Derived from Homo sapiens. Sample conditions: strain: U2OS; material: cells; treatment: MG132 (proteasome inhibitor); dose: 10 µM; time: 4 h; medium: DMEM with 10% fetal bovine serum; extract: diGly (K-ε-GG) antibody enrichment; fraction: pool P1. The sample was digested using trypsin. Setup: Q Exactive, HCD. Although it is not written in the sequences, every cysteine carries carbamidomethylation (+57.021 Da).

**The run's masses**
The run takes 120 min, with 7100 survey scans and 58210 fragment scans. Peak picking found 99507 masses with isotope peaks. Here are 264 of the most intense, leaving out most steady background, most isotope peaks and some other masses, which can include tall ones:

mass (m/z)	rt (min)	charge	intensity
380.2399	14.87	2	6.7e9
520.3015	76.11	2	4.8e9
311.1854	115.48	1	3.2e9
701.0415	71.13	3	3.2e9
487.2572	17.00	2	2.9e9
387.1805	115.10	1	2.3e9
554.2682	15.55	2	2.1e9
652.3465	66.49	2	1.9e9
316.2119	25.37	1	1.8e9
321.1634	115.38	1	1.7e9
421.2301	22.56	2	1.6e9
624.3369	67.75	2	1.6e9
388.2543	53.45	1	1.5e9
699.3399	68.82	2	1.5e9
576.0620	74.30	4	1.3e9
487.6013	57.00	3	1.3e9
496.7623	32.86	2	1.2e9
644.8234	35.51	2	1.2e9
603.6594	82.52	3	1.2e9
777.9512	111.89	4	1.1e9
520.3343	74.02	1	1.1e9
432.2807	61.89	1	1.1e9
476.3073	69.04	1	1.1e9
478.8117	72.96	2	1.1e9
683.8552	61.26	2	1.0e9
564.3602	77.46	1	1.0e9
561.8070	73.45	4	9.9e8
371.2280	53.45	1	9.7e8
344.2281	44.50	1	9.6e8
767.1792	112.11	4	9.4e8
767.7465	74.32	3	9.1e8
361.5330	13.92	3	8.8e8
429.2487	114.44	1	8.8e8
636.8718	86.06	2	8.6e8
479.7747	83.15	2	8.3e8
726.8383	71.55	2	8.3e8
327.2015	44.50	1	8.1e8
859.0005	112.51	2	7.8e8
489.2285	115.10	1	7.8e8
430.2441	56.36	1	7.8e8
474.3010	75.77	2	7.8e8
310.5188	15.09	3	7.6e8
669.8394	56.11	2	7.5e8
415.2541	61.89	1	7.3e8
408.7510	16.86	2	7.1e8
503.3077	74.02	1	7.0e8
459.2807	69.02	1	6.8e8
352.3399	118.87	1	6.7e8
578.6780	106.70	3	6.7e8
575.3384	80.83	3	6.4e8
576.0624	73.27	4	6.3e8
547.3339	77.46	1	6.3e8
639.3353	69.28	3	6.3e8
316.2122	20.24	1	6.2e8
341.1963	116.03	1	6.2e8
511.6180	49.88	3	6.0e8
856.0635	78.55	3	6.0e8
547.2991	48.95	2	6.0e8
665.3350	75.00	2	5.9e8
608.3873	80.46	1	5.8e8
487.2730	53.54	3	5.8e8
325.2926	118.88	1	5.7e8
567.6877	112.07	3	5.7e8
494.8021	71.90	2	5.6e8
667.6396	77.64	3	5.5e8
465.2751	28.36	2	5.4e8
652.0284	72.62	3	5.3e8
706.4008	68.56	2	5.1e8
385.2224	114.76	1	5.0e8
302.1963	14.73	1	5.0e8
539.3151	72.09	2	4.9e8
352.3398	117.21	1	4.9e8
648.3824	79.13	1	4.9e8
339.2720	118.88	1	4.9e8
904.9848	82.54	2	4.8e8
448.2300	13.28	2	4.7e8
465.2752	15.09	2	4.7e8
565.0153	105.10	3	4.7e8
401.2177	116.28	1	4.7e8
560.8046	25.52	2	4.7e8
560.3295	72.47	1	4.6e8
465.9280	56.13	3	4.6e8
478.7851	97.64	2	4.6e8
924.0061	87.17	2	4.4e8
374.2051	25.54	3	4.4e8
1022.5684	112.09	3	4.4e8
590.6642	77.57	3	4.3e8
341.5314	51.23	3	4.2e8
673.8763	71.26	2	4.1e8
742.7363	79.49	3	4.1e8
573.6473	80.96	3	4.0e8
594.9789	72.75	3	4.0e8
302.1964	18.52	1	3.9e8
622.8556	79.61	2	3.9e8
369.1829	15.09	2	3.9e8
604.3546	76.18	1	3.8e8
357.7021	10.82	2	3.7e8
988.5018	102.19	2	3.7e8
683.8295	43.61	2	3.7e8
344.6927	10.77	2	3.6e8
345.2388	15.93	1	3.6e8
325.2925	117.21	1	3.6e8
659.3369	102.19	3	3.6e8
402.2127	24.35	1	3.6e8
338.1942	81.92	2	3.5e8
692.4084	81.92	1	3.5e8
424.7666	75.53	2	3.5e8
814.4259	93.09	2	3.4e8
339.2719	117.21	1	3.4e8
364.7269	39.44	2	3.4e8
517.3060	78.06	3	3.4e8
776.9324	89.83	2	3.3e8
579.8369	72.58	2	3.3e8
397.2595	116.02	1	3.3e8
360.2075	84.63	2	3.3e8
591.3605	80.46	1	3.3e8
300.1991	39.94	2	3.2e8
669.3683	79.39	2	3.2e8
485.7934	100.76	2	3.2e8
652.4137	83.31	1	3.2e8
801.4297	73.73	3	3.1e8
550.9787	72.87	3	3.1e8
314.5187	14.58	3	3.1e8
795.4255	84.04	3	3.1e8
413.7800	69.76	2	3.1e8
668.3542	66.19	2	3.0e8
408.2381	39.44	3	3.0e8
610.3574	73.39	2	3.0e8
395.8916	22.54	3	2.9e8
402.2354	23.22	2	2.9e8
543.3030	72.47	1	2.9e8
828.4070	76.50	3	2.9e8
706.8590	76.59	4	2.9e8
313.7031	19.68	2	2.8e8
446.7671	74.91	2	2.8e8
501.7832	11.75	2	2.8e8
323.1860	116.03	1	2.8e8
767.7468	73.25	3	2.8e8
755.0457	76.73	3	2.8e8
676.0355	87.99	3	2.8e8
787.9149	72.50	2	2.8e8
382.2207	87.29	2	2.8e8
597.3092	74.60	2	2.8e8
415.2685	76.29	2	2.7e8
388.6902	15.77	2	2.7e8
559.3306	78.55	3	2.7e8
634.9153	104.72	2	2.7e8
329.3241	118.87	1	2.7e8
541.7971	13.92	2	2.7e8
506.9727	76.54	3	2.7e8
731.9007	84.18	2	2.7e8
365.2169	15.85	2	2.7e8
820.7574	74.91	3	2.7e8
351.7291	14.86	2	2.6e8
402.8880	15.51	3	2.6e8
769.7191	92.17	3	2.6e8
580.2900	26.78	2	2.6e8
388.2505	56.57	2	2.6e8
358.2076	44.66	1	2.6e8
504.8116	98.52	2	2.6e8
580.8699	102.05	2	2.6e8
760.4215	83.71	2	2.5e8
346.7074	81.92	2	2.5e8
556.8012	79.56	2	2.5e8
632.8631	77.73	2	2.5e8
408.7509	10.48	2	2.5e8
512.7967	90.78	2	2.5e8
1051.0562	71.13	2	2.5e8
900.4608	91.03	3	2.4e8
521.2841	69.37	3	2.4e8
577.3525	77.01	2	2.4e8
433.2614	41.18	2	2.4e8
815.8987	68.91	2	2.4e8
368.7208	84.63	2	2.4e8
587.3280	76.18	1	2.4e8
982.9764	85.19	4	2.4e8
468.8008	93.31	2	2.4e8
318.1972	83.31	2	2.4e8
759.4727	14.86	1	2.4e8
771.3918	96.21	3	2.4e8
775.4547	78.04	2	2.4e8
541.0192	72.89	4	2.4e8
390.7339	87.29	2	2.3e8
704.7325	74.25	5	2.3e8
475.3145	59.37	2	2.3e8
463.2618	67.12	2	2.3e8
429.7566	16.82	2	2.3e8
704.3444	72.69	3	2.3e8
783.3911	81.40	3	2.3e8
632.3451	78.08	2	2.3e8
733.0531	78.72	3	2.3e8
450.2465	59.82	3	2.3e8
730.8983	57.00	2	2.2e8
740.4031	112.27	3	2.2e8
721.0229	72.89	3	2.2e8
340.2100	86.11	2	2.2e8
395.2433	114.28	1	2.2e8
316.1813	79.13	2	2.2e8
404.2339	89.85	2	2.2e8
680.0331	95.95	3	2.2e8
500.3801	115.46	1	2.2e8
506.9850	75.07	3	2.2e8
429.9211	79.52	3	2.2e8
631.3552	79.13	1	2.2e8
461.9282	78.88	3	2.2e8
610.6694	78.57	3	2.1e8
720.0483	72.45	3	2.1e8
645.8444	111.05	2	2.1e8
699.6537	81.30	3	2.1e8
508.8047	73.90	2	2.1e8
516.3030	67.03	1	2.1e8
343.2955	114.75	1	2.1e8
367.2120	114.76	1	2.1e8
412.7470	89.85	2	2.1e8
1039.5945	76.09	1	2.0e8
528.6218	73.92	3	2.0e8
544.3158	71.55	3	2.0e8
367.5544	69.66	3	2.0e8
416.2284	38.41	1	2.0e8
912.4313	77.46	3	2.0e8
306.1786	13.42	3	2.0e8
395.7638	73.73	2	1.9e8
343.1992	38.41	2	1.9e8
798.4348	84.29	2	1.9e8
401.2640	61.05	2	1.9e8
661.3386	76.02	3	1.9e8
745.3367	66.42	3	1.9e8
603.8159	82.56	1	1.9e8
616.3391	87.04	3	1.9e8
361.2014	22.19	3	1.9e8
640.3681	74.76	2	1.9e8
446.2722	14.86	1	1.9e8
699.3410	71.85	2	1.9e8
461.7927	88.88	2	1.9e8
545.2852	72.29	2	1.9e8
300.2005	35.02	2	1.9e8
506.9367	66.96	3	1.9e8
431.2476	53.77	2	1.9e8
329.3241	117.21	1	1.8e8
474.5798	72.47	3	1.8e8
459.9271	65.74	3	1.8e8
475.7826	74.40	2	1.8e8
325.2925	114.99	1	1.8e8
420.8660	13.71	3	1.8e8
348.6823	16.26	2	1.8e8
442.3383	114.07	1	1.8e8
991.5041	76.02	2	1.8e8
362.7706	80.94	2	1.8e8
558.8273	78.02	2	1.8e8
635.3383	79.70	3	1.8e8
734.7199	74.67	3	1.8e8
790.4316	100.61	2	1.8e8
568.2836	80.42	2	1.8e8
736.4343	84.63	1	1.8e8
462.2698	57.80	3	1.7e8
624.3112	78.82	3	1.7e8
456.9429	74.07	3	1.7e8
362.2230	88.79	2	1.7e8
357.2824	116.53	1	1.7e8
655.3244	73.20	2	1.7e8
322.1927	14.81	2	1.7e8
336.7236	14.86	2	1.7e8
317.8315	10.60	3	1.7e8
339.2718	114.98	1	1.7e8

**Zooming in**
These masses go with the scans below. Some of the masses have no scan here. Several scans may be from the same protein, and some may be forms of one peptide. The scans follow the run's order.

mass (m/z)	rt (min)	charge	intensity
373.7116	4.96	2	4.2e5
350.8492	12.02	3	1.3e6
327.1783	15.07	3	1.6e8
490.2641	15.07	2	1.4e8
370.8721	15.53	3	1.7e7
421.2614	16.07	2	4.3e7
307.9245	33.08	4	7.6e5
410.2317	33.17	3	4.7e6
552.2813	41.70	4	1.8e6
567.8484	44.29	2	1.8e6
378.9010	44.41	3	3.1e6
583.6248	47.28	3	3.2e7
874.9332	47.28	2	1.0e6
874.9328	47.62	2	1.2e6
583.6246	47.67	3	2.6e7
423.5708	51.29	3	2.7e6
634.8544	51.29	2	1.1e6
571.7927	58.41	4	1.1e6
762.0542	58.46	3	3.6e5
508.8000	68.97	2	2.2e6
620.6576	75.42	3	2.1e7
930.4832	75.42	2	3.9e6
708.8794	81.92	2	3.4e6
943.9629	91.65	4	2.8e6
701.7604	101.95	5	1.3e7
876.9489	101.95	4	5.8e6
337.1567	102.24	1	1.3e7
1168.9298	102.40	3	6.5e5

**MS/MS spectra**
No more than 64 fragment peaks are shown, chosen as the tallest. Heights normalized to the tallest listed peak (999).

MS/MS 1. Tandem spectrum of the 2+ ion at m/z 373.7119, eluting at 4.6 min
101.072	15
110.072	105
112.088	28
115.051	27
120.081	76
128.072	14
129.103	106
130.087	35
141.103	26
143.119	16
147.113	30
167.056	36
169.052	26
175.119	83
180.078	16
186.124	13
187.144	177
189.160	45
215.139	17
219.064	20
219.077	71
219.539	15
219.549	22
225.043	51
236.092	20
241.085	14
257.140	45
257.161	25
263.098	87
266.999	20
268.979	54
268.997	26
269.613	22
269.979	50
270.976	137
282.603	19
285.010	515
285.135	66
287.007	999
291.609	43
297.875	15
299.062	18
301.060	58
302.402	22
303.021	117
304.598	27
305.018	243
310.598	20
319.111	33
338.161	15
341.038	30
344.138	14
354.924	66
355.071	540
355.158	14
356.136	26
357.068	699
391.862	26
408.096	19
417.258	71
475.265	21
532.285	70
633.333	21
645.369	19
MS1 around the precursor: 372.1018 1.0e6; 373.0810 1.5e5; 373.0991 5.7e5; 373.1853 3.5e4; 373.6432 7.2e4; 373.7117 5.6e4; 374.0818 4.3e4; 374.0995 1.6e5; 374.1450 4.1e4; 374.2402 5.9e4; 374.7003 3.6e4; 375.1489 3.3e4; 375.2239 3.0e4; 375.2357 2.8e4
Match: no reliable match

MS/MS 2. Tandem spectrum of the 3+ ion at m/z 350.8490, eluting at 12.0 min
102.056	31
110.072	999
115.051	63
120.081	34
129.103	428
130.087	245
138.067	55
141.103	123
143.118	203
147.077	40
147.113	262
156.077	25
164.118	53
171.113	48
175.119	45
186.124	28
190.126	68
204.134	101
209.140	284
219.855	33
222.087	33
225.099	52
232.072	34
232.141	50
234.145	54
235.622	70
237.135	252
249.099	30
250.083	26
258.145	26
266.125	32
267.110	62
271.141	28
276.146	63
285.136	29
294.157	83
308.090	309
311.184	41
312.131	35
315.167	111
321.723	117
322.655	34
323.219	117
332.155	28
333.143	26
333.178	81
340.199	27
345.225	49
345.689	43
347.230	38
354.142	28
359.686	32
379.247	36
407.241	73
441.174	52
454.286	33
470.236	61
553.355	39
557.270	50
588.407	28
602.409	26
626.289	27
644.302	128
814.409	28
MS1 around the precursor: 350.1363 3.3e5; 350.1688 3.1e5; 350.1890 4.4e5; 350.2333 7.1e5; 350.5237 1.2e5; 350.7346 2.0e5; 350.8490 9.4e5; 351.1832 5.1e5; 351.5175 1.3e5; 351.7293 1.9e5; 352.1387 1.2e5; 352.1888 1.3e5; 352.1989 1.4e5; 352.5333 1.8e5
Match: HVGISSHEGK
Estimated confidence: confident, 99%
From: 1,4-alpha-glucan-branching enzyme (GBE1, Q04446)
Assignments: 102.056: imm E; 110.072: imm H; 129.103: y1-H2O; 130.087: y1-NH3; 143.118: internal-GI-CO; 147.113: y1; 171.113: internal-GI; 186.124: y2-H2O; 204.134: y2; 209.140: a2; 225.099: internal-SH; 235.622: y4++; 237.135: b2; 249.099: internal-HE-H2O; 258.145: internal-GIS; 267.110: internal-HE; 276.146: b3-H2O; 294.157: b3; 312.131: internal-SSH; 315.167: y3-H2O; 322.655: y6++; 333.178: y3; 354.142: internal-SHE; 359.686: b7++; 379.247: a4; 407.241: b4; 441.174: internal-SSHE; 470.236: y4; 557.270: y5; 626.289: y6-H2O; 644.302: y6; 814.409: y8

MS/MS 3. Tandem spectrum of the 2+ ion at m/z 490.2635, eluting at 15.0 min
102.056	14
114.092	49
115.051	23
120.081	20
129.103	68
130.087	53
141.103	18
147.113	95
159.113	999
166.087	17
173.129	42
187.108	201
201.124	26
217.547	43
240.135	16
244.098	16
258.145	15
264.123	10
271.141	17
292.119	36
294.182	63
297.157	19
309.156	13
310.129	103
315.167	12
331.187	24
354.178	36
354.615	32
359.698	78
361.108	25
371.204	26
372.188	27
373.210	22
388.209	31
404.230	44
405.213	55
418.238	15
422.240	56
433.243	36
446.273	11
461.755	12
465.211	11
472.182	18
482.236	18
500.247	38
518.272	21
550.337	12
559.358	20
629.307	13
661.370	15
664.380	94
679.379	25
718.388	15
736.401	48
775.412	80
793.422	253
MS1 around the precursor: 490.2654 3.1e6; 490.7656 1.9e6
Match: SVEK(+114.04)QFK
Estimated confidence: confident, 99%
From: Ubiquitin-protein ligase E3A (UBE3A, Q05086)
Assignments: 102.056: imm E; 120.081: imm F; 129.103: y1-H2O; 130.087: y1-NH3; 147.113: y1; 159.113: a2; 187.108: b2; 294.182: y2; 354.178: internal-EK(+114.04)-H2O; 371.204: internal-K(+114.04)Q; 372.188: internal-EK(+114.04); 388.209: y5-H2O++; 404.230: y3-H2O; 405.213: y3-NH3; 422.240: y3; 482.236: internal-EK(+114.04)Q-H2O; 500.247: internal-EK(+114.04)Q; 518.272: internal-K(+114.04)QF; 664.380: y4; 775.412: y5-H2O; 793.422: y5

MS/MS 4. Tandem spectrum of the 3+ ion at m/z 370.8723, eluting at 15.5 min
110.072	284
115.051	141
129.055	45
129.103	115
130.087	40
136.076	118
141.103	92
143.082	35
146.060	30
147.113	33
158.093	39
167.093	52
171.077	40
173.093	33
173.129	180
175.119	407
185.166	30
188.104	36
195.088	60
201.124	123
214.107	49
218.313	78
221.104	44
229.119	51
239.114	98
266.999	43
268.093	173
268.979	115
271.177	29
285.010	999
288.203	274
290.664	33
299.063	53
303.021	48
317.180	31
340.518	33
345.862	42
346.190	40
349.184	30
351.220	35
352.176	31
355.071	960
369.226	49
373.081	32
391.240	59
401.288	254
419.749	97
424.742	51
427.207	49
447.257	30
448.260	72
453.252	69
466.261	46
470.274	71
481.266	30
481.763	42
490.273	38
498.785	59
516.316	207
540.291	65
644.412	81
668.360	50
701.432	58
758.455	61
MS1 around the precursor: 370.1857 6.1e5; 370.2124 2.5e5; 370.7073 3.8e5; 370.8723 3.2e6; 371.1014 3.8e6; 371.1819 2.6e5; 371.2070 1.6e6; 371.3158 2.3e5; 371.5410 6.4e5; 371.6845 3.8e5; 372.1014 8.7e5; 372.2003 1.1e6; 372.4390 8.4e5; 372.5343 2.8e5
Match: NTHK(+114.04)DLLR
Estimated confidence: confident, 99%
From: Protein fem-1 homolog B (FEM1B, Q9UK73)
Assignments: 110.072: imm H; 158.093: y1-NH3; 175.119: y1; 188.104: a2; 271.177: y2-NH3; 288.203: y2; 401.288: y3; 448.260: y6++; 490.273: y7-NH3++; 498.785: y7++; 516.316: y4; 758.455: y5

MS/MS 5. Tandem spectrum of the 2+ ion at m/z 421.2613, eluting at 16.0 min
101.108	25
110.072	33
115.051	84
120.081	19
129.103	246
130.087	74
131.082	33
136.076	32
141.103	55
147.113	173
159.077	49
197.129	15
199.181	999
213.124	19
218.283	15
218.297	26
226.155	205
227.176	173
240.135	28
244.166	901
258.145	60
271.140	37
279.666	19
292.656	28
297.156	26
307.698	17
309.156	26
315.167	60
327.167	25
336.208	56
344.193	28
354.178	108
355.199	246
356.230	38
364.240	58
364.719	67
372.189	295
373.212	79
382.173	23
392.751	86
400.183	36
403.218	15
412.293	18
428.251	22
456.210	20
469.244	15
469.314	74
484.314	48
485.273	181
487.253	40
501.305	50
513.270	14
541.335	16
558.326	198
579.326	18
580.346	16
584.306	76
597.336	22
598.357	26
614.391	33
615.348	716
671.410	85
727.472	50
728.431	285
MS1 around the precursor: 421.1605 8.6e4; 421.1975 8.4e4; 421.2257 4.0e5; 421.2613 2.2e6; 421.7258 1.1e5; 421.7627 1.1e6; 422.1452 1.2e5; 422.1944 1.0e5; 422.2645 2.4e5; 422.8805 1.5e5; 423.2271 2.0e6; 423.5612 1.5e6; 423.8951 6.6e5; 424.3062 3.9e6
Match: LLKGEGPK
Estimated confidence: probable, 95%
From: Cellular retinoic acid-binding protein 2 (CRABP2, P29373)
Assignments: 101.108: imm K; 129.103: y1-H2O; 130.087: y1-NH3; 147.113: y1; 199.181: a2; 226.155: y2-H2O; 227.176: b2; 244.166: y2; 297.156: internal-KGE-H2O; 315.167: internal-KGE; 364.719: y7++; 372.189: internal-KGEG; 412.293: b4; 428.251: internal-LKGE; 469.244: y5-H2O; 487.253: y5; 541.335: b5; 580.346: b6-H2O; 597.336: y6-H2O; 598.357: b6; 615.348: y6; 728.431: y7

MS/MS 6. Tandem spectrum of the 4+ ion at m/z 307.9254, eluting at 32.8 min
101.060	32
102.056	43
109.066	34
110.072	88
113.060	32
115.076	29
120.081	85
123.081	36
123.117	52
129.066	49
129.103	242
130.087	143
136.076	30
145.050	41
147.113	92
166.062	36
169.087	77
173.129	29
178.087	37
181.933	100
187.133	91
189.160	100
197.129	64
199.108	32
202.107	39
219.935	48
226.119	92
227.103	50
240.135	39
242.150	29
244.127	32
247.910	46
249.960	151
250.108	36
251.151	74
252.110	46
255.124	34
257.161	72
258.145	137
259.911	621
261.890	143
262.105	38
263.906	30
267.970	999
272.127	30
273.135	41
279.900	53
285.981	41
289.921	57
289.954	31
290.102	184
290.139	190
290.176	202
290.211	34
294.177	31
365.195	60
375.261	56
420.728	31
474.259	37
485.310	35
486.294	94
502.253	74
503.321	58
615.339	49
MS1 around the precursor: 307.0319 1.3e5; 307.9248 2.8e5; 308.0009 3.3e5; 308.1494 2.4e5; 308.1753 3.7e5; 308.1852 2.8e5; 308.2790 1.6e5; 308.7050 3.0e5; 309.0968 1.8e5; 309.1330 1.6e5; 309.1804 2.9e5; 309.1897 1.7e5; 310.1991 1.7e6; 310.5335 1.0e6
Match: IHNHLPEIQK
Estimated confidence: probable, 90%
From: Mitochondrial inner membrane protein OXA1L (OXA1L, Q15070)
Assignments: 102.056: imm E; 110.072: imm H; 129.103: y1-H2O; 130.087: y1-NH3; 147.113: y1; 251.151: b2; 257.161: y2-H2O; 258.145: y2-NH3; 365.195: b3; 474.259: a4; 502.253: b4; 615.339: b5

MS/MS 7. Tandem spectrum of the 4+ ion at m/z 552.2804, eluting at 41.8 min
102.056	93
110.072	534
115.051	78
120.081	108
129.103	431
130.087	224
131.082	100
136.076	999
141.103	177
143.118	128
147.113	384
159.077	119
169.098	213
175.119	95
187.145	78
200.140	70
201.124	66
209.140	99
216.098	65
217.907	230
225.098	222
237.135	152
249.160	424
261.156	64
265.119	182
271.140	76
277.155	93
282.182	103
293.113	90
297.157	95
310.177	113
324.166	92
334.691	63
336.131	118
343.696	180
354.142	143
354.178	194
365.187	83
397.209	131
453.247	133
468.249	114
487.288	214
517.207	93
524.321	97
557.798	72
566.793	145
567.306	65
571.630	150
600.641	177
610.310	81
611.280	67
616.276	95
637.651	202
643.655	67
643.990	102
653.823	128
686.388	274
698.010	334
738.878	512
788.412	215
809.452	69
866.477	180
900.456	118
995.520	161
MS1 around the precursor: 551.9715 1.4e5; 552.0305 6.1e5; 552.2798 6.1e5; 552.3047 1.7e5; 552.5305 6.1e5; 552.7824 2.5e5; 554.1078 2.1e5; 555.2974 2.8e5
Match: IYESHVGISSHEGK(+114.04)VASYK via the M+1 peak
Estimated confidence: confident, 99%
From: 1,4-alpha-glucan-branching enzyme (GBE1, Q04446)
Assignments: 102.056: imm E; 110.072: imm H; 129.103: y1-H2O; 130.087: y1-NH3; 131.082: internal-AS-CO; 136.076: imm Y; 147.113: y1; 159.077: internal-AS; 201.124: internal-IS; 209.140: internal-HV-CO; 225.098: internal-SH; 237.135: internal-HV; 249.160: a2; 265.119: internal-YE-CO; 277.155: b2; 293.113: internal-YE; 310.177: y2; 324.166: internal-SHV; 336.131: internal-ESH-H2O; 354.142: internal-ESH; 365.187: b6++; 397.209: y3; 468.249: y4; 517.207: internal-YESH; 566.793: y9++; 571.630: y15+++; 600.641: y16+++; 610.310: y10++; 643.655: y17+++; 643.990: y17+++ isotope; 653.823: y11++; 698.010: y18+++; 738.878: y13++; 788.412: y14++; 809.452: y6; 866.477: y7; 900.456: y16++; 995.520: y8

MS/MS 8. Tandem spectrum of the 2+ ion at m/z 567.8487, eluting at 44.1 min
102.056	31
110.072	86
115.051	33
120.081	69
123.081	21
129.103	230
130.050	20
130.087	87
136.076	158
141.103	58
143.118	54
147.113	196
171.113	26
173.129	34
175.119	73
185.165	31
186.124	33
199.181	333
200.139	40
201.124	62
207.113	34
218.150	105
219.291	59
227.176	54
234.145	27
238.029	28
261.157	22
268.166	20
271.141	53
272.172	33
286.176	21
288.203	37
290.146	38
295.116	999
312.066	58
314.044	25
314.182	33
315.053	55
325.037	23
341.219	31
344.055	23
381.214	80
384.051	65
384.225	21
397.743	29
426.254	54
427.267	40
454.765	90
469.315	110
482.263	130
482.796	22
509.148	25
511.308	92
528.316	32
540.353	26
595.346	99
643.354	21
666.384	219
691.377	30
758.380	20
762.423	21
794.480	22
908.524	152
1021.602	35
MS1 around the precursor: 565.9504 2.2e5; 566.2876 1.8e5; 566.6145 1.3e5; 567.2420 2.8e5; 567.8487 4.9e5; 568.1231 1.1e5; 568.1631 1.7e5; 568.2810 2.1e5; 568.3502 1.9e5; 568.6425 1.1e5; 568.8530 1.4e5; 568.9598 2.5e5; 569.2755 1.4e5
Match: LLK(+114.04)AITYAK
Estimated confidence: confident, 99%
From: Ubiquitin-protein ligase E3A (UBE3A, Q05086)
Assignments: 129.103: y1-H2O; 130.087: y1-NH3; 136.076: imm Y; 147.113: y1; 199.181: a2; 200.139: y2-H2O; 201.124: y2-NH3; 218.150: y2; 227.176: b2; 268.166: internal-AIT-H2O; 286.176: internal-AIT; 314.182: internal-K(+114.04)A; 381.214: y3; 427.267: internal-LK(+114.04)A; 454.765: y7++; 469.315: b3; 482.263: y4; 511.308: y8++; 528.316: internal-K(+114.04)AIT; 540.353: b4; 595.346: y5; 666.384: y6; 908.524: y7; 1021.602: y8

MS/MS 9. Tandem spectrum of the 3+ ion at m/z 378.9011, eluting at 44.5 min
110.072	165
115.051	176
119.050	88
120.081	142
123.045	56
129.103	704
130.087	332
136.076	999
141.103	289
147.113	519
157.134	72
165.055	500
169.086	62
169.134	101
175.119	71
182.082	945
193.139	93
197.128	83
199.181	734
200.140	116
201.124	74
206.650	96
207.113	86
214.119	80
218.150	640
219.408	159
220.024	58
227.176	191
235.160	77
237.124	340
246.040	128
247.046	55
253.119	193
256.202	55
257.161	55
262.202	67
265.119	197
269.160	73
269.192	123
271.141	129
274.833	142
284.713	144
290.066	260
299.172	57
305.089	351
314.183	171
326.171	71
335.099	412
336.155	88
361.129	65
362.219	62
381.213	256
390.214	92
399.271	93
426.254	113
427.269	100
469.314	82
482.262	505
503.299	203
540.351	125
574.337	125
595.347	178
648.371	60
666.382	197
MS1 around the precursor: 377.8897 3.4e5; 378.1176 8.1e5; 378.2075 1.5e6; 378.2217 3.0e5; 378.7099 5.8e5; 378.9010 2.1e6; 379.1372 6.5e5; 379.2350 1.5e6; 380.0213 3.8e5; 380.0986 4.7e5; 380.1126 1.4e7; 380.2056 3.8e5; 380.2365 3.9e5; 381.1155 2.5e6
Same neutral mass as scan 8, at another charge and at about the same time. Recurring here: that scan's b3, b4, y1, y2, y3, y4, y5 and y6.
Match: LLK(+114.04)AITYAK
Estimated confidence: confident, 99%
From: Ubiquitin-protein ligase E3A (UBE3A, Q05086)
Assignments: 129.103: y1-H2O; 130.087: y1-NH3; 136.076: imm Y; 147.113: y1; 199.181: a2; 200.140: y2-H2O; 201.124: y2-NH3; 218.150: y2; 227.176: b2; 235.160: b3++; 336.155: internal-TYA; 381.213: y3; 427.269: internal-LK(+114.04)A; 469.314: b3; 482.262: y4; 540.351: b4; 595.347: y5; 648.371: y6-H2O; 666.382: y6

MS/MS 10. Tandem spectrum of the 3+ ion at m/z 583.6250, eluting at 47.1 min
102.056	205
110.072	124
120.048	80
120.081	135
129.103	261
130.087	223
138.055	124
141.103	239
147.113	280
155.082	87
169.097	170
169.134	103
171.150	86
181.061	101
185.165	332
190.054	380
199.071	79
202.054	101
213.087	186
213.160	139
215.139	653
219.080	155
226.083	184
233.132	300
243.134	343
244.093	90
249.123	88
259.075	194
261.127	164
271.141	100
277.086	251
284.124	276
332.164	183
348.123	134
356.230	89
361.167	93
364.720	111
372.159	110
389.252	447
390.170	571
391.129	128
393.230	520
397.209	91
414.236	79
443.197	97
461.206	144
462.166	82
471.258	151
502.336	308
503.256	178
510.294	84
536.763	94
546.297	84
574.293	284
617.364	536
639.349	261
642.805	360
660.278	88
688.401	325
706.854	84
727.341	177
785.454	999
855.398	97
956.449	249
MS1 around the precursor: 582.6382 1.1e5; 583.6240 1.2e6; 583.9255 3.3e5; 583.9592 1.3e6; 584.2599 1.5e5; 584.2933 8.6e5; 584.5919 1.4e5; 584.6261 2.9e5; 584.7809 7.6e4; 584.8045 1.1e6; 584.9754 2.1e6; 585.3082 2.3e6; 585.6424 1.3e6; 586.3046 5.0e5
Match: LEM(+15.99)IAM(+15.99)ENPADLK(+114.04)K
Estimated confidence: confident, 99%
From: Ubiquitin-protein ligase E3A (UBE3A, Q05086)
Assignments: 102.056: imm E; 129.103: y1-H2O; 130.087: y1-NH3; 141.103: internal-PA-CO; 147.113: y1; 169.097: internal-PA; 215.139: a2; 219.080: internal-AM(+15.99); 226.083: internal-EN-H2O; 233.132: internal-M(+15.99)I-CO; 243.134: b2; 244.093: internal-EN; 259.075: internal-EM(+15.99)-H2O; 261.127: internal-M(+15.99)I; 277.086: internal-EM(+15.99); 284.124: internal-PAD; 332.164: internal-M(+15.99)IA; 348.123: internal-AM(+15.99)E; 356.230: internal-LK(+114.04); 372.159: b3-H2O; 389.252: y2; 390.170: b3; 391.129: internal-M(+15.99)EN; 393.230: y6++; 397.209: internal-PADL; 461.206: internal-EM(+15.99)IA; 462.166: internal-AM(+15.99)EN; 471.258: internal-DLK(+114.04); 502.336: y3; 503.256: b4; 510.294: b5-CH4SO; 546.297: a5; 574.293: b5; 617.364: y4; 639.349: internal-PADLK(+114.04); 688.401: y5; 785.454: y6

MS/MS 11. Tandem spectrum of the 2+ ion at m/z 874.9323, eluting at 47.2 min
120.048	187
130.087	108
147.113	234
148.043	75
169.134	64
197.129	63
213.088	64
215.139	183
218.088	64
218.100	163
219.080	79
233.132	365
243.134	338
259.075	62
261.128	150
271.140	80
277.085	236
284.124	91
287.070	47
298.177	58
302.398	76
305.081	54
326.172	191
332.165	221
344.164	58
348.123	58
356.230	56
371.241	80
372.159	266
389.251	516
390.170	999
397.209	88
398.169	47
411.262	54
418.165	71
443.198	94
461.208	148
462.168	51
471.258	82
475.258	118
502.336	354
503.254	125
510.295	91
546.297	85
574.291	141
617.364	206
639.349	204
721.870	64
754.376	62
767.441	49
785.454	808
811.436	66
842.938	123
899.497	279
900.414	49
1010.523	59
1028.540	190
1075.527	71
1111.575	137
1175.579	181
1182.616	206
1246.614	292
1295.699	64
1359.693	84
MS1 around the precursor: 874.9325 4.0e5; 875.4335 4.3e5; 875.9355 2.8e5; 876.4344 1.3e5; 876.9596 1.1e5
The same neutral mass as scan 10, at another charge and at about the same time. Shared peaks include that scan's b3, b4, b5, y1, y2, y3, y4 and y6.
Match: LEM(+15.99)IAM(+15.99)ENPADLK(+114.04)K
Estimated confidence: confident, 99%
From: Ubiquitin-protein ligase E3A (UBE3A, Q05086)
Assignments: 130.087: y1-NH3; 147.113: y1; 215.139: a2; 219.080: internal-AM(+15.99); 233.132: internal-M(+15.99)I-CO; 243.134: b2; 259.075: internal-EM(+15.99)-H2O; 261.128: internal-M(+15.99)I; 277.085: internal-EM(+15.99); 284.124: internal-PAD; 326.172: b3-CH4SO; 332.165: internal-M(+15.99)IA; 348.123: internal-AM(+15.99)E; 356.230: internal-LK(+114.04); 371.241: y2-H2O; 372.159: b3-H2O; 389.251: y2; 390.170: b3; 397.209: internal-PADL; 398.169: internal-NPAD; 461.208: internal-EM(+15.99)IA; 462.168: internal-AM(+15.99)EN; 471.258: internal-DLK(+114.04); 475.258: a4; 502.336: y3; 503.254: b4; 510.295: b5-CH4SO; 546.297: a5; 574.291: b5; 617.364: y4; 639.349: internal-PADLK(+114.04); 767.441: y6-H2O; 785.454: y6; 842.938: parent-CH4SO++; 899.497: y7; 900.414: b8-CH4SO; 1010.523: y8-H2O; 1028.540: y8; 1111.575: y9-CH4SO; 1175.579: y9; 1182.616: y10-CH4SO; 1246.614: y10; 1295.699: y11-CH4SO; 1359.693: y11

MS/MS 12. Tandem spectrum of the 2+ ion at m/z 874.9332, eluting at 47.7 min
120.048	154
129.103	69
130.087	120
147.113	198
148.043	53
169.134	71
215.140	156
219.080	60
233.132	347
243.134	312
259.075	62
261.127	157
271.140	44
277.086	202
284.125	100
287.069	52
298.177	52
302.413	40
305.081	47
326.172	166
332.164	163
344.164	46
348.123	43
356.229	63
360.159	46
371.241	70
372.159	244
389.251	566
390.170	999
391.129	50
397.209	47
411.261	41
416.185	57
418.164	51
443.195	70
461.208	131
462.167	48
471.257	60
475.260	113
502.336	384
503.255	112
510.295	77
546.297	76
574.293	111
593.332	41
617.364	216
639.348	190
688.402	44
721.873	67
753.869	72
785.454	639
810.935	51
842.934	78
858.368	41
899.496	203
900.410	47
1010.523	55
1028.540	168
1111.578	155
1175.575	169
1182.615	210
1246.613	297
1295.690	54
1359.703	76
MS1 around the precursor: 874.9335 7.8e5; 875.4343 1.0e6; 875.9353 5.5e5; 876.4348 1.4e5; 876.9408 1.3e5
The same neutral mass as scan 10, at another charge. Recurring here: that scan's b4, b5, y1, y2, y3, y4, y5 and y6.
Match: LEM(+15.99)IAM(+15.99)ENPADLK(+114.04)K
Estimated confidence: confident, 99%
From: Ubiquitin-protein ligase E3A (UBE3A, Q05086)
Assignments: 129.103: y1-H2O; 130.087: y1-NH3; 147.113: y1; 215.140: a2; 219.080: internal-AM(+15.99); 233.132: internal-M(+15.99)I-CO; 243.134: b2; 259.075: internal-EM(+15.99)-H2O; 261.127: internal-M(+15.99)I; 277.086: internal-EM(+15.99); 284.125: internal-PAD; 326.172: b3-CH4SO; 332.164: internal-M(+15.99)IA; 348.123: internal-AM(+15.99)E; 356.229: internal-LK(+114.04); 371.241: y2-H2O; 372.159: b3-H2O; 389.251: y2; 390.170: b3; 391.129: internal-M(+15.99)EN; 397.209: internal-PADL; 461.208: internal-EM(+15.99)IA; 462.167: internal-AM(+15.99)EN; 471.257: internal-DLK(+114.04); 475.260: a4; 502.336: y3; 503.255: b4; 510.295: b5-CH4SO; 546.297: a5; 574.293: b5; 617.364: y4; 639.348: internal-PADLK(+114.04); 688.402: y5; 721.873: y12-CH4SO++; 753.869: y12++; 785.454: y6; 842.934: parent-CH4SO++; 899.496: y7; 900.410: b8-CH4SO; 1010.523: y8-H2O; 1028.540: y8; 1111.578: y9-CH4SO; 1175.575: y9; 1182.615: y10-CH4SO; 1246.613: y10; 1295.690: y11-CH4SO; 1359.703: y11

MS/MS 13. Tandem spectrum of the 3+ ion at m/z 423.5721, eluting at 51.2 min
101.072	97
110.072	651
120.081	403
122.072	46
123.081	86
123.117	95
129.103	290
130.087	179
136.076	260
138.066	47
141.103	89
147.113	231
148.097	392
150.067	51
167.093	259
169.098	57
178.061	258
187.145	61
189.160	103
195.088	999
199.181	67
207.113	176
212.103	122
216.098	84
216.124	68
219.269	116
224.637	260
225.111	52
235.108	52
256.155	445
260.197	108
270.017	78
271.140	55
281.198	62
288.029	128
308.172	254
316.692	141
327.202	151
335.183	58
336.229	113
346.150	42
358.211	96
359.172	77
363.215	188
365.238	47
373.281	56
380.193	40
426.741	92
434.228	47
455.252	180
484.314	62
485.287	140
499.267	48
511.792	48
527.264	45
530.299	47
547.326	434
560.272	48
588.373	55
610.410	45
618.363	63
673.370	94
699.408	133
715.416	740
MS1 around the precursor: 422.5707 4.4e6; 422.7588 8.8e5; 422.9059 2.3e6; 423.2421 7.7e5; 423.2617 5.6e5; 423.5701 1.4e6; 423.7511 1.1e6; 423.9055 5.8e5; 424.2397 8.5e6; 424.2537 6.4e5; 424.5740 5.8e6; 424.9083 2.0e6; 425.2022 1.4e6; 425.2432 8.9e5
Match: YK(+114.04)QFSQILK
Estimated confidence: probable, 90%
From: 1,4-alpha-glucan-branching enzyme (GBE1, Q04446)
Assignments: 101.072: imm Q; 120.081: imm F; 129.103: y1-H2O; 130.087: y1-NH3; 136.076: imm Y; 147.113: y1; 187.145: y3++; 260.197: y2; 373.281: y3; 484.314: y4-NH3; 588.373: y5

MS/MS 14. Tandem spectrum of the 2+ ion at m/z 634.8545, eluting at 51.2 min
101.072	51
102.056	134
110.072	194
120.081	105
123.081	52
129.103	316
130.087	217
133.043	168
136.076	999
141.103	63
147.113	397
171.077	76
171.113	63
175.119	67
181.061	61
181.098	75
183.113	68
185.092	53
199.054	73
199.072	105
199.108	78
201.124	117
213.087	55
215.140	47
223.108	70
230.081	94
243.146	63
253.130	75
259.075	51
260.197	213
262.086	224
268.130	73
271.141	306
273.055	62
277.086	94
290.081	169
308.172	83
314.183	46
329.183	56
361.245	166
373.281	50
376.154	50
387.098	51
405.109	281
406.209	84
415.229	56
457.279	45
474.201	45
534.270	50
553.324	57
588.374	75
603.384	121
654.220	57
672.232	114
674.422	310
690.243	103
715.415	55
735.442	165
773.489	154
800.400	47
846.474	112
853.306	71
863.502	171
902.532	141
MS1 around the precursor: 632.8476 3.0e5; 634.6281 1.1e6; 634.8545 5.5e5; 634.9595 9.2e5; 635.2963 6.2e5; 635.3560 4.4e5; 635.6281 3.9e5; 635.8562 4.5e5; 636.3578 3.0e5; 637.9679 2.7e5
The same neutral mass as scan 13, at another charge and at about the same time. Shared peaks include that scan's y1, y2, y3 and y5.
Match: YK(+114.04)QFSQILK
Estimated confidence: confident, 99%
From: 1,4-alpha-glucan-branching enzyme (GBE1, Q04446)
Assignments: 101.072: imm Q; 120.081: imm F; 129.103: y1-H2O; 130.087: y1-NH3; 136.076: imm Y; 147.113: y1; 260.197: y2; 329.183: internal-SQI; 373.281: y3; 406.209: b2; 534.270: b3; 553.324: y8++; 588.374: y5; 735.442: y6; 846.474: y7-NH3; 863.502: y7

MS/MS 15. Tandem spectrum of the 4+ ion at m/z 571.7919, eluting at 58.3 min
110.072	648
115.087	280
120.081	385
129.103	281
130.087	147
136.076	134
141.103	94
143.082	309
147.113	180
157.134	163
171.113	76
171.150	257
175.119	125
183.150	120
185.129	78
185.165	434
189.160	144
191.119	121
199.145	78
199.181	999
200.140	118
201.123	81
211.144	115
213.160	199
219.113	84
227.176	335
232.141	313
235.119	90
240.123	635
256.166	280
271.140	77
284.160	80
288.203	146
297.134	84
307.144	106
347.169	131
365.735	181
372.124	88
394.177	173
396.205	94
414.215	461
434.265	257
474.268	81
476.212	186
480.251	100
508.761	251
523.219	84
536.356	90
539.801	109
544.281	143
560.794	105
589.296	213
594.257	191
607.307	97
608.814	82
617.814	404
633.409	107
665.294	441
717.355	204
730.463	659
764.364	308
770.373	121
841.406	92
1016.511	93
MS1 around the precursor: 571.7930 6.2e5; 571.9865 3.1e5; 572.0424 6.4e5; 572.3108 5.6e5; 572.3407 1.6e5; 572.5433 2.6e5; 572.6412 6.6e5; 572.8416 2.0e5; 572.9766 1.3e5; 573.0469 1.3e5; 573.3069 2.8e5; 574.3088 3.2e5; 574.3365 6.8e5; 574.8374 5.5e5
Match: AAIVVN(+0.98)GHGM(+15.99)TPLK(+114.04)VAAESCK
Estimated confidence: probable, 90%
From: Protein fem-1 homolog B (FEM1B, Q9UK73)
Assignments: 110.072: imm H; 115.087: a2; 129.103: y1-H2O; 130.087: y1-NH3; 143.082: b2; 147.113: y1; 256.166: b3; 307.144: y2; 394.177: y3; 523.219: y4; 594.257: y5; 665.294: y6; 764.364: y7

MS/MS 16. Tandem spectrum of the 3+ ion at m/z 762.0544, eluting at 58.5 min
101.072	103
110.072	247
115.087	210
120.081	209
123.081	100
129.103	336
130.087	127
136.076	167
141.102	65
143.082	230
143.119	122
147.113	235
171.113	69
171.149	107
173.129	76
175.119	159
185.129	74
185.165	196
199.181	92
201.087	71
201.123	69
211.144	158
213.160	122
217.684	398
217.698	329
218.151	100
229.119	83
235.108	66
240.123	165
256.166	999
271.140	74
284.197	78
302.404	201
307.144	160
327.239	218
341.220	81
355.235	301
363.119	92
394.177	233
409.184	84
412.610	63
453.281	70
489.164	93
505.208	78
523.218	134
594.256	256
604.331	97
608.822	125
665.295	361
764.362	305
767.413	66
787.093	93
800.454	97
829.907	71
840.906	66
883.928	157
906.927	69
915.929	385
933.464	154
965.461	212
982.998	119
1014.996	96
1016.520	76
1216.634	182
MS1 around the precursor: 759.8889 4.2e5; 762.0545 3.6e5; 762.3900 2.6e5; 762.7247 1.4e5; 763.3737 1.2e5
Same neutral mass as scan 15, at another charge and at about the same time. Recurring here: that scan's b3, y1, y2, y3, y4, y5, y6 and y7.
Match: AAIVVN(+0.98)GHGM(+15.99)TPLK(+114.04)VAAESCK
Estimated confidence: probable, 90%
From: Protein fem-1 homolog B (FEM1B, Q9UK73)
Assignments: 110.072: imm H; 115.087: a2; 129.103: y1-H2O; 130.087: y1-NH3; 143.082: b2; 143.119: internal-VA-CO; 147.113: y1; 171.113: internal-VA; 185.129: internal-AI; 185.165: internal-IV-CO; 201.087: internal-AE; 211.144: internal-PL; 213.160: internal-IV; 256.166: b3; 284.197: internal-AIV; 307.144: y2; 327.239: a4; 355.235: b4; 394.177: y3; 409.184: internal-VN(+0.98)GH; 453.281: internal-PLK(+114.04); 505.208: y4-H2O; 523.218: y4; 594.256: y5; 608.822: y10++; 665.295: y6; 764.362: y7; 829.907: y14++; 883.928: y16-CH4SO++; 906.927: y16-H2O++; 915.929: y16++; 933.464: y17-CH4SO++; 965.461: y17++; 982.998: y18-CH4SO++; 1014.996: y18++; 1216.634: y10

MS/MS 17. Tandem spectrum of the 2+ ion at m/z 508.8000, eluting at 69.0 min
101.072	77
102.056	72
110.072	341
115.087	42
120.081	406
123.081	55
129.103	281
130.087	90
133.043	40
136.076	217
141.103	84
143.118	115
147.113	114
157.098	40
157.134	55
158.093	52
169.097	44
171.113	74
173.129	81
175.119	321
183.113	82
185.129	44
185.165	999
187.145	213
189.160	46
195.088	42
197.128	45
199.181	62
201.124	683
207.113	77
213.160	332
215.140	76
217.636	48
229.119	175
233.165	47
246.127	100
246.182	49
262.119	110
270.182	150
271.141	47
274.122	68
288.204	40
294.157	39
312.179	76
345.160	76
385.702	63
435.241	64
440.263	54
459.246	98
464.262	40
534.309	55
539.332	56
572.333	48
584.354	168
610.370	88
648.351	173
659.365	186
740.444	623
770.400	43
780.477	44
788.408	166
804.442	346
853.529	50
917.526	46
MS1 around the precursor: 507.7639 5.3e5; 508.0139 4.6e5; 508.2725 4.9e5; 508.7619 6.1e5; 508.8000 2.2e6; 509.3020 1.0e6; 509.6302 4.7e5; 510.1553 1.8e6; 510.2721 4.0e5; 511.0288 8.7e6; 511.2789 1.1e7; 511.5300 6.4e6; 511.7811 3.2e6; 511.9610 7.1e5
Match: VLGVNVM(+15.99)LR
Estimated confidence: confident, 99%
From: Cellular retinoic acid-binding protein 2 (CRABP2, P29373)
Assignments: 158.093: y1-NH3; 175.119: y1; 185.165: a2; 213.160: b2; 270.182: b3; 271.141: internal-GVN; 288.204: y2; 435.241: y3; 534.309: y4; 584.354: y5-CH4SO; 648.351: y5; 740.444: y7-CH4SO; 804.442: y7; 853.529: y8-CH4SO; 917.526: y8

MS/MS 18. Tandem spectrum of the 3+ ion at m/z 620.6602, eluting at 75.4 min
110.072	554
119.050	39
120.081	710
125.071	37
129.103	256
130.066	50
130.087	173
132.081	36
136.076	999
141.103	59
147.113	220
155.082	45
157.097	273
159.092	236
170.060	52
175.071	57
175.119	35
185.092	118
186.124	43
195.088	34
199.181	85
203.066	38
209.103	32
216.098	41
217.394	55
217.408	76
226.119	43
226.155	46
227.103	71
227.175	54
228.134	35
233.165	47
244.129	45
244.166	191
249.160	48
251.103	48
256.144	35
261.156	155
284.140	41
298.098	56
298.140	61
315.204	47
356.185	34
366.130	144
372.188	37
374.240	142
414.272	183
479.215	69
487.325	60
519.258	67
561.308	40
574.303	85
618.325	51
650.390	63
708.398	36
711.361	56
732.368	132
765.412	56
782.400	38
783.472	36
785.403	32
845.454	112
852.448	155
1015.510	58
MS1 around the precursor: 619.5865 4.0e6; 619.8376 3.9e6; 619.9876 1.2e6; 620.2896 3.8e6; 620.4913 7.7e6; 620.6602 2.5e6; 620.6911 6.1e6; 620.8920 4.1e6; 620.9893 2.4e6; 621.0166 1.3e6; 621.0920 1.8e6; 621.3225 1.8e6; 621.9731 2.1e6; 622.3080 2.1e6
Match: K(+114.04)EFVNLYSDYILNK
Estimated confidence: confident, 99%
From: Ubiquitin-protein ligase E3A (UBE3A, Q05086)
Assignments: 120.081: imm F; 129.103: y1-H2O; 130.087: y1-NH3; 136.076: imm Y; 147.113: y1; 175.071: internal-SD-CO; 199.181: internal-IL-CO; 203.066: internal-SD; 227.175: internal-IL; 228.134: internal-NL; 244.129: y2-NH3; 244.166: y4++; 251.103: internal-YS; 261.156: y2; 366.130: internal-YSD; 372.188: b2; 374.240: y3; 479.215: internal-LYSD; 487.325: y4; 519.258: b3; 618.325: b4; 650.390: y5; 732.368: b5; 765.412: y6; 845.454: b6; 852.448: y7; 1015.510: y8
Probably mixed in: SPWGCVGHGALYHSQSPEAFFAHCPGIK, charge 5, m/z 620.29; its peaks: 185.092: b2; 414.272: y4; 574.303: y5; 711.361: y6; 782.400: y7

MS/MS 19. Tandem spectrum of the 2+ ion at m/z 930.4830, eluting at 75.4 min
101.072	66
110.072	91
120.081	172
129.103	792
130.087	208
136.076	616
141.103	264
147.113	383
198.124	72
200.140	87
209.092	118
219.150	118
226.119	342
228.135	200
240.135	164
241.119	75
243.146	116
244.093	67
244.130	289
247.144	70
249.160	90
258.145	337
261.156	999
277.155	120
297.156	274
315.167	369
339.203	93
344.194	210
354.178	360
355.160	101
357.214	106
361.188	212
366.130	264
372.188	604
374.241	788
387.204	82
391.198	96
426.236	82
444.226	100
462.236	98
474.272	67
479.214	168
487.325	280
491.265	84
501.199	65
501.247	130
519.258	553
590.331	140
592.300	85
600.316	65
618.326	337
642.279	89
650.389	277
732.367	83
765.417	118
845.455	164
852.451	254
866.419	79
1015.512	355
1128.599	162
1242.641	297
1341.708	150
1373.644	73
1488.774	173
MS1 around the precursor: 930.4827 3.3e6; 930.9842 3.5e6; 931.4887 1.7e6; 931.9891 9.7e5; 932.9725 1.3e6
The same neutral mass as scan 18, at another charge and at about the same time. The peaks in common include scan 18's y1, y2, y3, y4, y5, y6, y7 and y8.
Match: K(+114.04)EFVNLYSDYILNK
Estimated confidence: confident, 99%
From: Ubiquitin-protein ligase E3A (UBE3A, Q05086)
Assignments: 120.081: imm F; 129.103: y1-H2O; 130.087: y1-NH3; 136.076: imm Y; 147.113: y1; 200.140: internal-NL-CO; 219.150: internal-FV-CO; 228.135: internal-NL; 243.146: y2-H2O; 244.130: y2-NH3; 247.144: internal-FV; 249.160: internal-LY-CO; 261.156: y2; 277.155: internal-LY; 344.194: a2; 354.178: b2-H2O; 355.160: b2-NH3; 357.214: y3-NH3; 361.188: internal-FVN; 366.130: internal-YSD; 372.188: b2; 374.241: y3; 391.198: internal-NLY; 474.272: internal-FVNL; 479.214: internal-LYSD; 487.325: y4; 491.265: a3; 501.247: b3-H2O; 519.258: b3; 590.331: a4; 600.316: b4-H2O; 618.326: b4; 650.389: y5; 732.367: b5; 765.417: y6; 845.455: b6; 852.451: y7; 1015.512: y8; 1128.599: y9; 1242.641: y10; 1341.708: y11; 1373.644: b10; 1488.774: y12

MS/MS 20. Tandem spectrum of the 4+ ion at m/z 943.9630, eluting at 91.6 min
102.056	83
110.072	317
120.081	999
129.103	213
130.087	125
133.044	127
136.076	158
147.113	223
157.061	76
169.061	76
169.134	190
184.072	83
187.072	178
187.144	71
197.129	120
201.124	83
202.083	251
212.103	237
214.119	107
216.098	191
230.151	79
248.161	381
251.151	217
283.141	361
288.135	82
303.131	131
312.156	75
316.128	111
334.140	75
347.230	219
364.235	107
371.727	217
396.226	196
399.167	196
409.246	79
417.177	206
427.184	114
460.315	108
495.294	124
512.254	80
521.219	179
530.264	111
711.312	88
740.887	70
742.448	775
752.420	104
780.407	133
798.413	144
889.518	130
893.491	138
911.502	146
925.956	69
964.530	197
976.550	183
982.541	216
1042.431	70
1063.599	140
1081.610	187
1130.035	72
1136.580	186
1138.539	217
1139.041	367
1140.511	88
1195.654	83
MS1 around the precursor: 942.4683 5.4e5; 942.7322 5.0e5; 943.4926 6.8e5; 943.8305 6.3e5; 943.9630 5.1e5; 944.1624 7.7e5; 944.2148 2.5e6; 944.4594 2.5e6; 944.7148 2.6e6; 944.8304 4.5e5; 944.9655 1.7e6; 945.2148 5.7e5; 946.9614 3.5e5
Match: EGFTLLHLAVNSNTPVDDFHTNDVCSFPNALVTK
Estimated confidence: probable, 90%
From: Protein fem-1 homolog B (FEM1B, Q9UK73)
Assignments: 102.056: a1; 110.072: imm H; 120.081: imm F; 129.103: y1-H2O; 130.087: y1-NH3; 133.044: imm C(cam); 147.113: y1; 169.061: b2-H2O; 169.134: internal-PV-CO; 184.072: internal-NS-H2O; 187.072: b2; 197.129: internal-PV; 201.124: internal-VT; 202.083: internal-NS; 212.103: internal-PN; 214.119: internal-VN; 216.098: internal-NT; 230.151: y2-H2O; 248.161: y2; 251.151: internal-LH; 283.141: internal-PNA; 303.131: internal-SNT; 312.156: internal-PVD; 316.128: b3-H2O; 334.140: b3; 347.230: y3; 364.235: internal-LLH; 371.727: y7++; 396.226: internal-PNAL; 417.177: b4-H2O; 427.184: internal-PVDD; 460.315: y4; 495.294: internal-PNALV; 530.264: b5-H2O; 711.312: internal-PVDDFH; 742.448: y7; 780.407: b7-H2O; 798.413: b7; 889.518: y8; 893.491: b8-H2O; 911.502: b8; 964.530: b9-H2O; 976.550: y9; 982.541: b9; 1063.599: b10-H2O; 1081.610: b10; 1130.035: y20-NH3++; 1136.580: y10; 1138.539: y20++; 1139.041: y20++ isotope; 1195.654: b11

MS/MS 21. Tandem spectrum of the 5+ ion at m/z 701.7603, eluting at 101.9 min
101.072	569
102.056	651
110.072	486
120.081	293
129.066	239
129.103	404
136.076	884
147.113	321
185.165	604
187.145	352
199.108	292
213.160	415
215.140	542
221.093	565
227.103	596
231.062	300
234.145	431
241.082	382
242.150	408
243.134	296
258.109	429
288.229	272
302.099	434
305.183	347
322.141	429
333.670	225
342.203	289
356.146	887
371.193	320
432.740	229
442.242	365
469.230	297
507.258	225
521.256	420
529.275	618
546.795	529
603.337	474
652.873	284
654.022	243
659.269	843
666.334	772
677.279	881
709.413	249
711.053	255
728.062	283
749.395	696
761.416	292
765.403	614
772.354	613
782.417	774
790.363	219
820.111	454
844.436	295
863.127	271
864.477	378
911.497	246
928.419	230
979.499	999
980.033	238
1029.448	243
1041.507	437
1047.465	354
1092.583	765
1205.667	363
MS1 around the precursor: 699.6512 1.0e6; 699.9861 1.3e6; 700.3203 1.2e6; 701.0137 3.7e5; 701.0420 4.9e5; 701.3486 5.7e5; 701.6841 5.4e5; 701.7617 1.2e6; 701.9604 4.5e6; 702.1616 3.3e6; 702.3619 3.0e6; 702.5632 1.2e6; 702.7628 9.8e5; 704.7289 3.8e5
Match: YGTPEELQELVDTAHSM(+15.99)GIIVLLDVVHSHASK
Estimated confidence: confident, 99%
From: 1,4-alpha-glucan-branching enzyme (GBE1, Q04446)
Assignments: 101.072: imm Q; 102.056: imm E; 110.072: imm H; 129.103: y1-H2O; 136.076: imm Y; 147.113: y1; 185.165: internal-LV-CO; 199.108: internal-TP; 213.160: internal-LV; 215.140: internal-EL-CO; 221.093: b2; 227.103: internal-PE; 234.145: y2; 242.150: internal-LQ; 243.134: internal-EL; 258.109: internal-QE; 305.183: y3; 322.141: b3; 333.670: y6++; 342.203: internal-ELV; 356.146: internal-PEE; 371.193: internal-ELQ; 432.740: y8++; 442.242: y4; 469.230: internal-PEEL; 529.275: y5; 546.795: y10++; 603.337: y11++; 652.873: y12++; 659.269: b6-H2O; 666.334: y6; 677.279: b6; 709.413: y13++; 711.053: y20+++; 749.395: y21+++; 765.403: y7; 772.354: b7-H2O; 782.417: y22+++; 790.363: b7; 820.111: y23+++; 863.127: y24+++; 864.477: y8; 911.497: y17++; 979.499: y9; 980.033: y18++; 1029.448: b9-H2O; 1047.465: b9; 1092.583: y10; 1205.667: y11

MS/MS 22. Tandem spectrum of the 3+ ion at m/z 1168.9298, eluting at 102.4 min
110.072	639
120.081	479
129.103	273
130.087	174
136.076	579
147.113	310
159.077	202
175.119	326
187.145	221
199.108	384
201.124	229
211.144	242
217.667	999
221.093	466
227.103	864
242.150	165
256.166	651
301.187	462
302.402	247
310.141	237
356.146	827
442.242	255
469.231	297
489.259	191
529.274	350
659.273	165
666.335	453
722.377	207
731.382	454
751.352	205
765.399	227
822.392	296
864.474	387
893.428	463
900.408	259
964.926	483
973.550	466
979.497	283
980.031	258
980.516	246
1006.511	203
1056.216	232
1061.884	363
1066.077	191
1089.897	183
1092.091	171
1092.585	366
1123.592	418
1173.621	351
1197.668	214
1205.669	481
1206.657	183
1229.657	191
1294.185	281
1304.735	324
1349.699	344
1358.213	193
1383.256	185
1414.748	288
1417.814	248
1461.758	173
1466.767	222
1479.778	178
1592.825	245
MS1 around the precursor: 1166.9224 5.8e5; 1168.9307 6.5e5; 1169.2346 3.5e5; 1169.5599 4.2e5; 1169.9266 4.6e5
Same neutral mass as scan 21, in a different charge state. The peaks in common include that scan's y5, y6, y7, y8, y9, y10, y11 and y18++.
Match: YGTPEELQELVDTAHSM(+15.99)GIIVLLDVVHSHASK
Estimated confidence: confident, 99%
From: 1,4-alpha-glucan-branching enzyme (GBE1, Q04446)
Assignments: 110.072: imm H; 129.103: y1-H2O; 130.087: y1-NH3; 136.076: imm Y; 147.113: y1; 221.093: b2; 356.146: internal-PEE; 442.242: y4; 469.231: internal-PEEL; 529.274: y5; 659.273: b6-H2O; 666.335: y6; 765.399: y7; 864.474: y8; 900.408: b8-H2O; 979.497: y9; 980.031: y18++; 1061.884: y29+++; 1066.077: y20++; 1092.585: y10; 1123.592: y21++; 1197.668: y23-CH4SO++; 1205.669: y11; 1229.657: y23++; 1294.185: y24++; 1304.735: y12; 1349.699: y25-NH3++; 1358.213: y25++; 1414.748: y26++; 1417.814: y13

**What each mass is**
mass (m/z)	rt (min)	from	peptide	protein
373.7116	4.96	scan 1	unlabelled	-
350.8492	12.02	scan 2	HVGISSHEGK	GBE1
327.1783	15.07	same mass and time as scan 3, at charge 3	SVEK(+114.04)QFK	UBE3A
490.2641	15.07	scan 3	SVEK(+114.04)QFK	UBE3A
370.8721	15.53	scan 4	NTHK(+114.04)DLLR	FEM1B
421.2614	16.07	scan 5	LLKGEGPK	CRABP2
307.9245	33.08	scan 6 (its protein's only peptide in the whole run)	IHNHLPEIQK	OXA1L (rests on one peptide)
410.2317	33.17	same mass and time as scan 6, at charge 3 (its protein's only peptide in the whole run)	IHNHLPEIQK	OXA1L (rests on one peptide)
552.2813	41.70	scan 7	IYESHVGISSHEGK(+114.04)VASYK via the M+1 peak	GBE1
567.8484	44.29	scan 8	LLK(+114.04)AITYAK	UBE3A
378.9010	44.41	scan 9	LLK(+114.04)AITYAK	UBE3A
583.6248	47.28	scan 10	LEM(+15.99)IAM(+15.99)ENPADLK(+114.04)K	UBE3A
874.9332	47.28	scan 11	LEM(+15.99)IAM(+15.99)ENPADLK(+114.04)K	UBE3A
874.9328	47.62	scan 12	LEM(+15.99)IAM(+15.99)ENPADLK(+114.04)K	UBE3A
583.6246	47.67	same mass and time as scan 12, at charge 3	LEM(+15.99)IAM(+15.99)ENPADLK(+114.04)K	UBE3A
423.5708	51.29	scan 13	YK(+114.04)QFSQILK	GBE1
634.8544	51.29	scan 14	YK(+114.04)QFSQILK	GBE1
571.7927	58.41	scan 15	AAIVVN(+0.98)GHGM(+15.99)TPLK(+114.04)VAAESCK	FEM1B
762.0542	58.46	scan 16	AAIVVN(+0.98)GHGM(+15.99)TPLK(+114.04)VAAESCK	FEM1B
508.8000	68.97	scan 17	VLGVNVM(+15.99)LR	CRABP2
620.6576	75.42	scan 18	K(+114.04)EFVNLYSDYILNK	UBE3A
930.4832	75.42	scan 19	K(+114.04)EFVNLYSDYILNK	UBE3A
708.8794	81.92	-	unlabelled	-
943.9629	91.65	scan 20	EGFTLLHLAVNSNTPVDDFHTNDVCSFPNALVTK	FEM1B
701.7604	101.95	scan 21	YGTPEELQELVDTAHSM(+15.99)GIIVLLDVVHSHASK	GBE1
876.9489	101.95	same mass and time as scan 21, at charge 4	YGTPEELQELVDTAHSM(+15.99)GIIVLLDVVHSHASK	GBE1
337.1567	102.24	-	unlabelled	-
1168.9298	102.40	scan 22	YGTPEELQELVDTAHSM(+15.99)GIIVLLDVVHSHASK	GBE1

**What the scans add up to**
- Scans 2, 7, 13, 14, 21 and 22: 4 peptides of 1,4-alpha-glucan-branching enzyme (GBE1, Q04446). These scans cover residues 49-57, 199-217 and 263-294 of its 702 residues.
- Scans 3, 8, 9, 10, 11, 12, 18 and 19: 4 peptides of Ubiquitin-protein ligase E3A (UBE3A, Q05086). These scans cover residues 540-553, 711-731 and 862-870 of its 875 residues.
- Scans 4, 15, 16 and 20: 3 peptides of Protein fem-1 homolog B (FEM1B, Q9UK73). These scans cover residues 211-231, 380-387 and 483-516 of its 627 residues.
- Scans 5 and 17: 2 peptides of Cellular retinoic acid-binding protein 2 (CRABP2, P29373). These scans cover residues 22-30 and 100-107 of its 138 residues.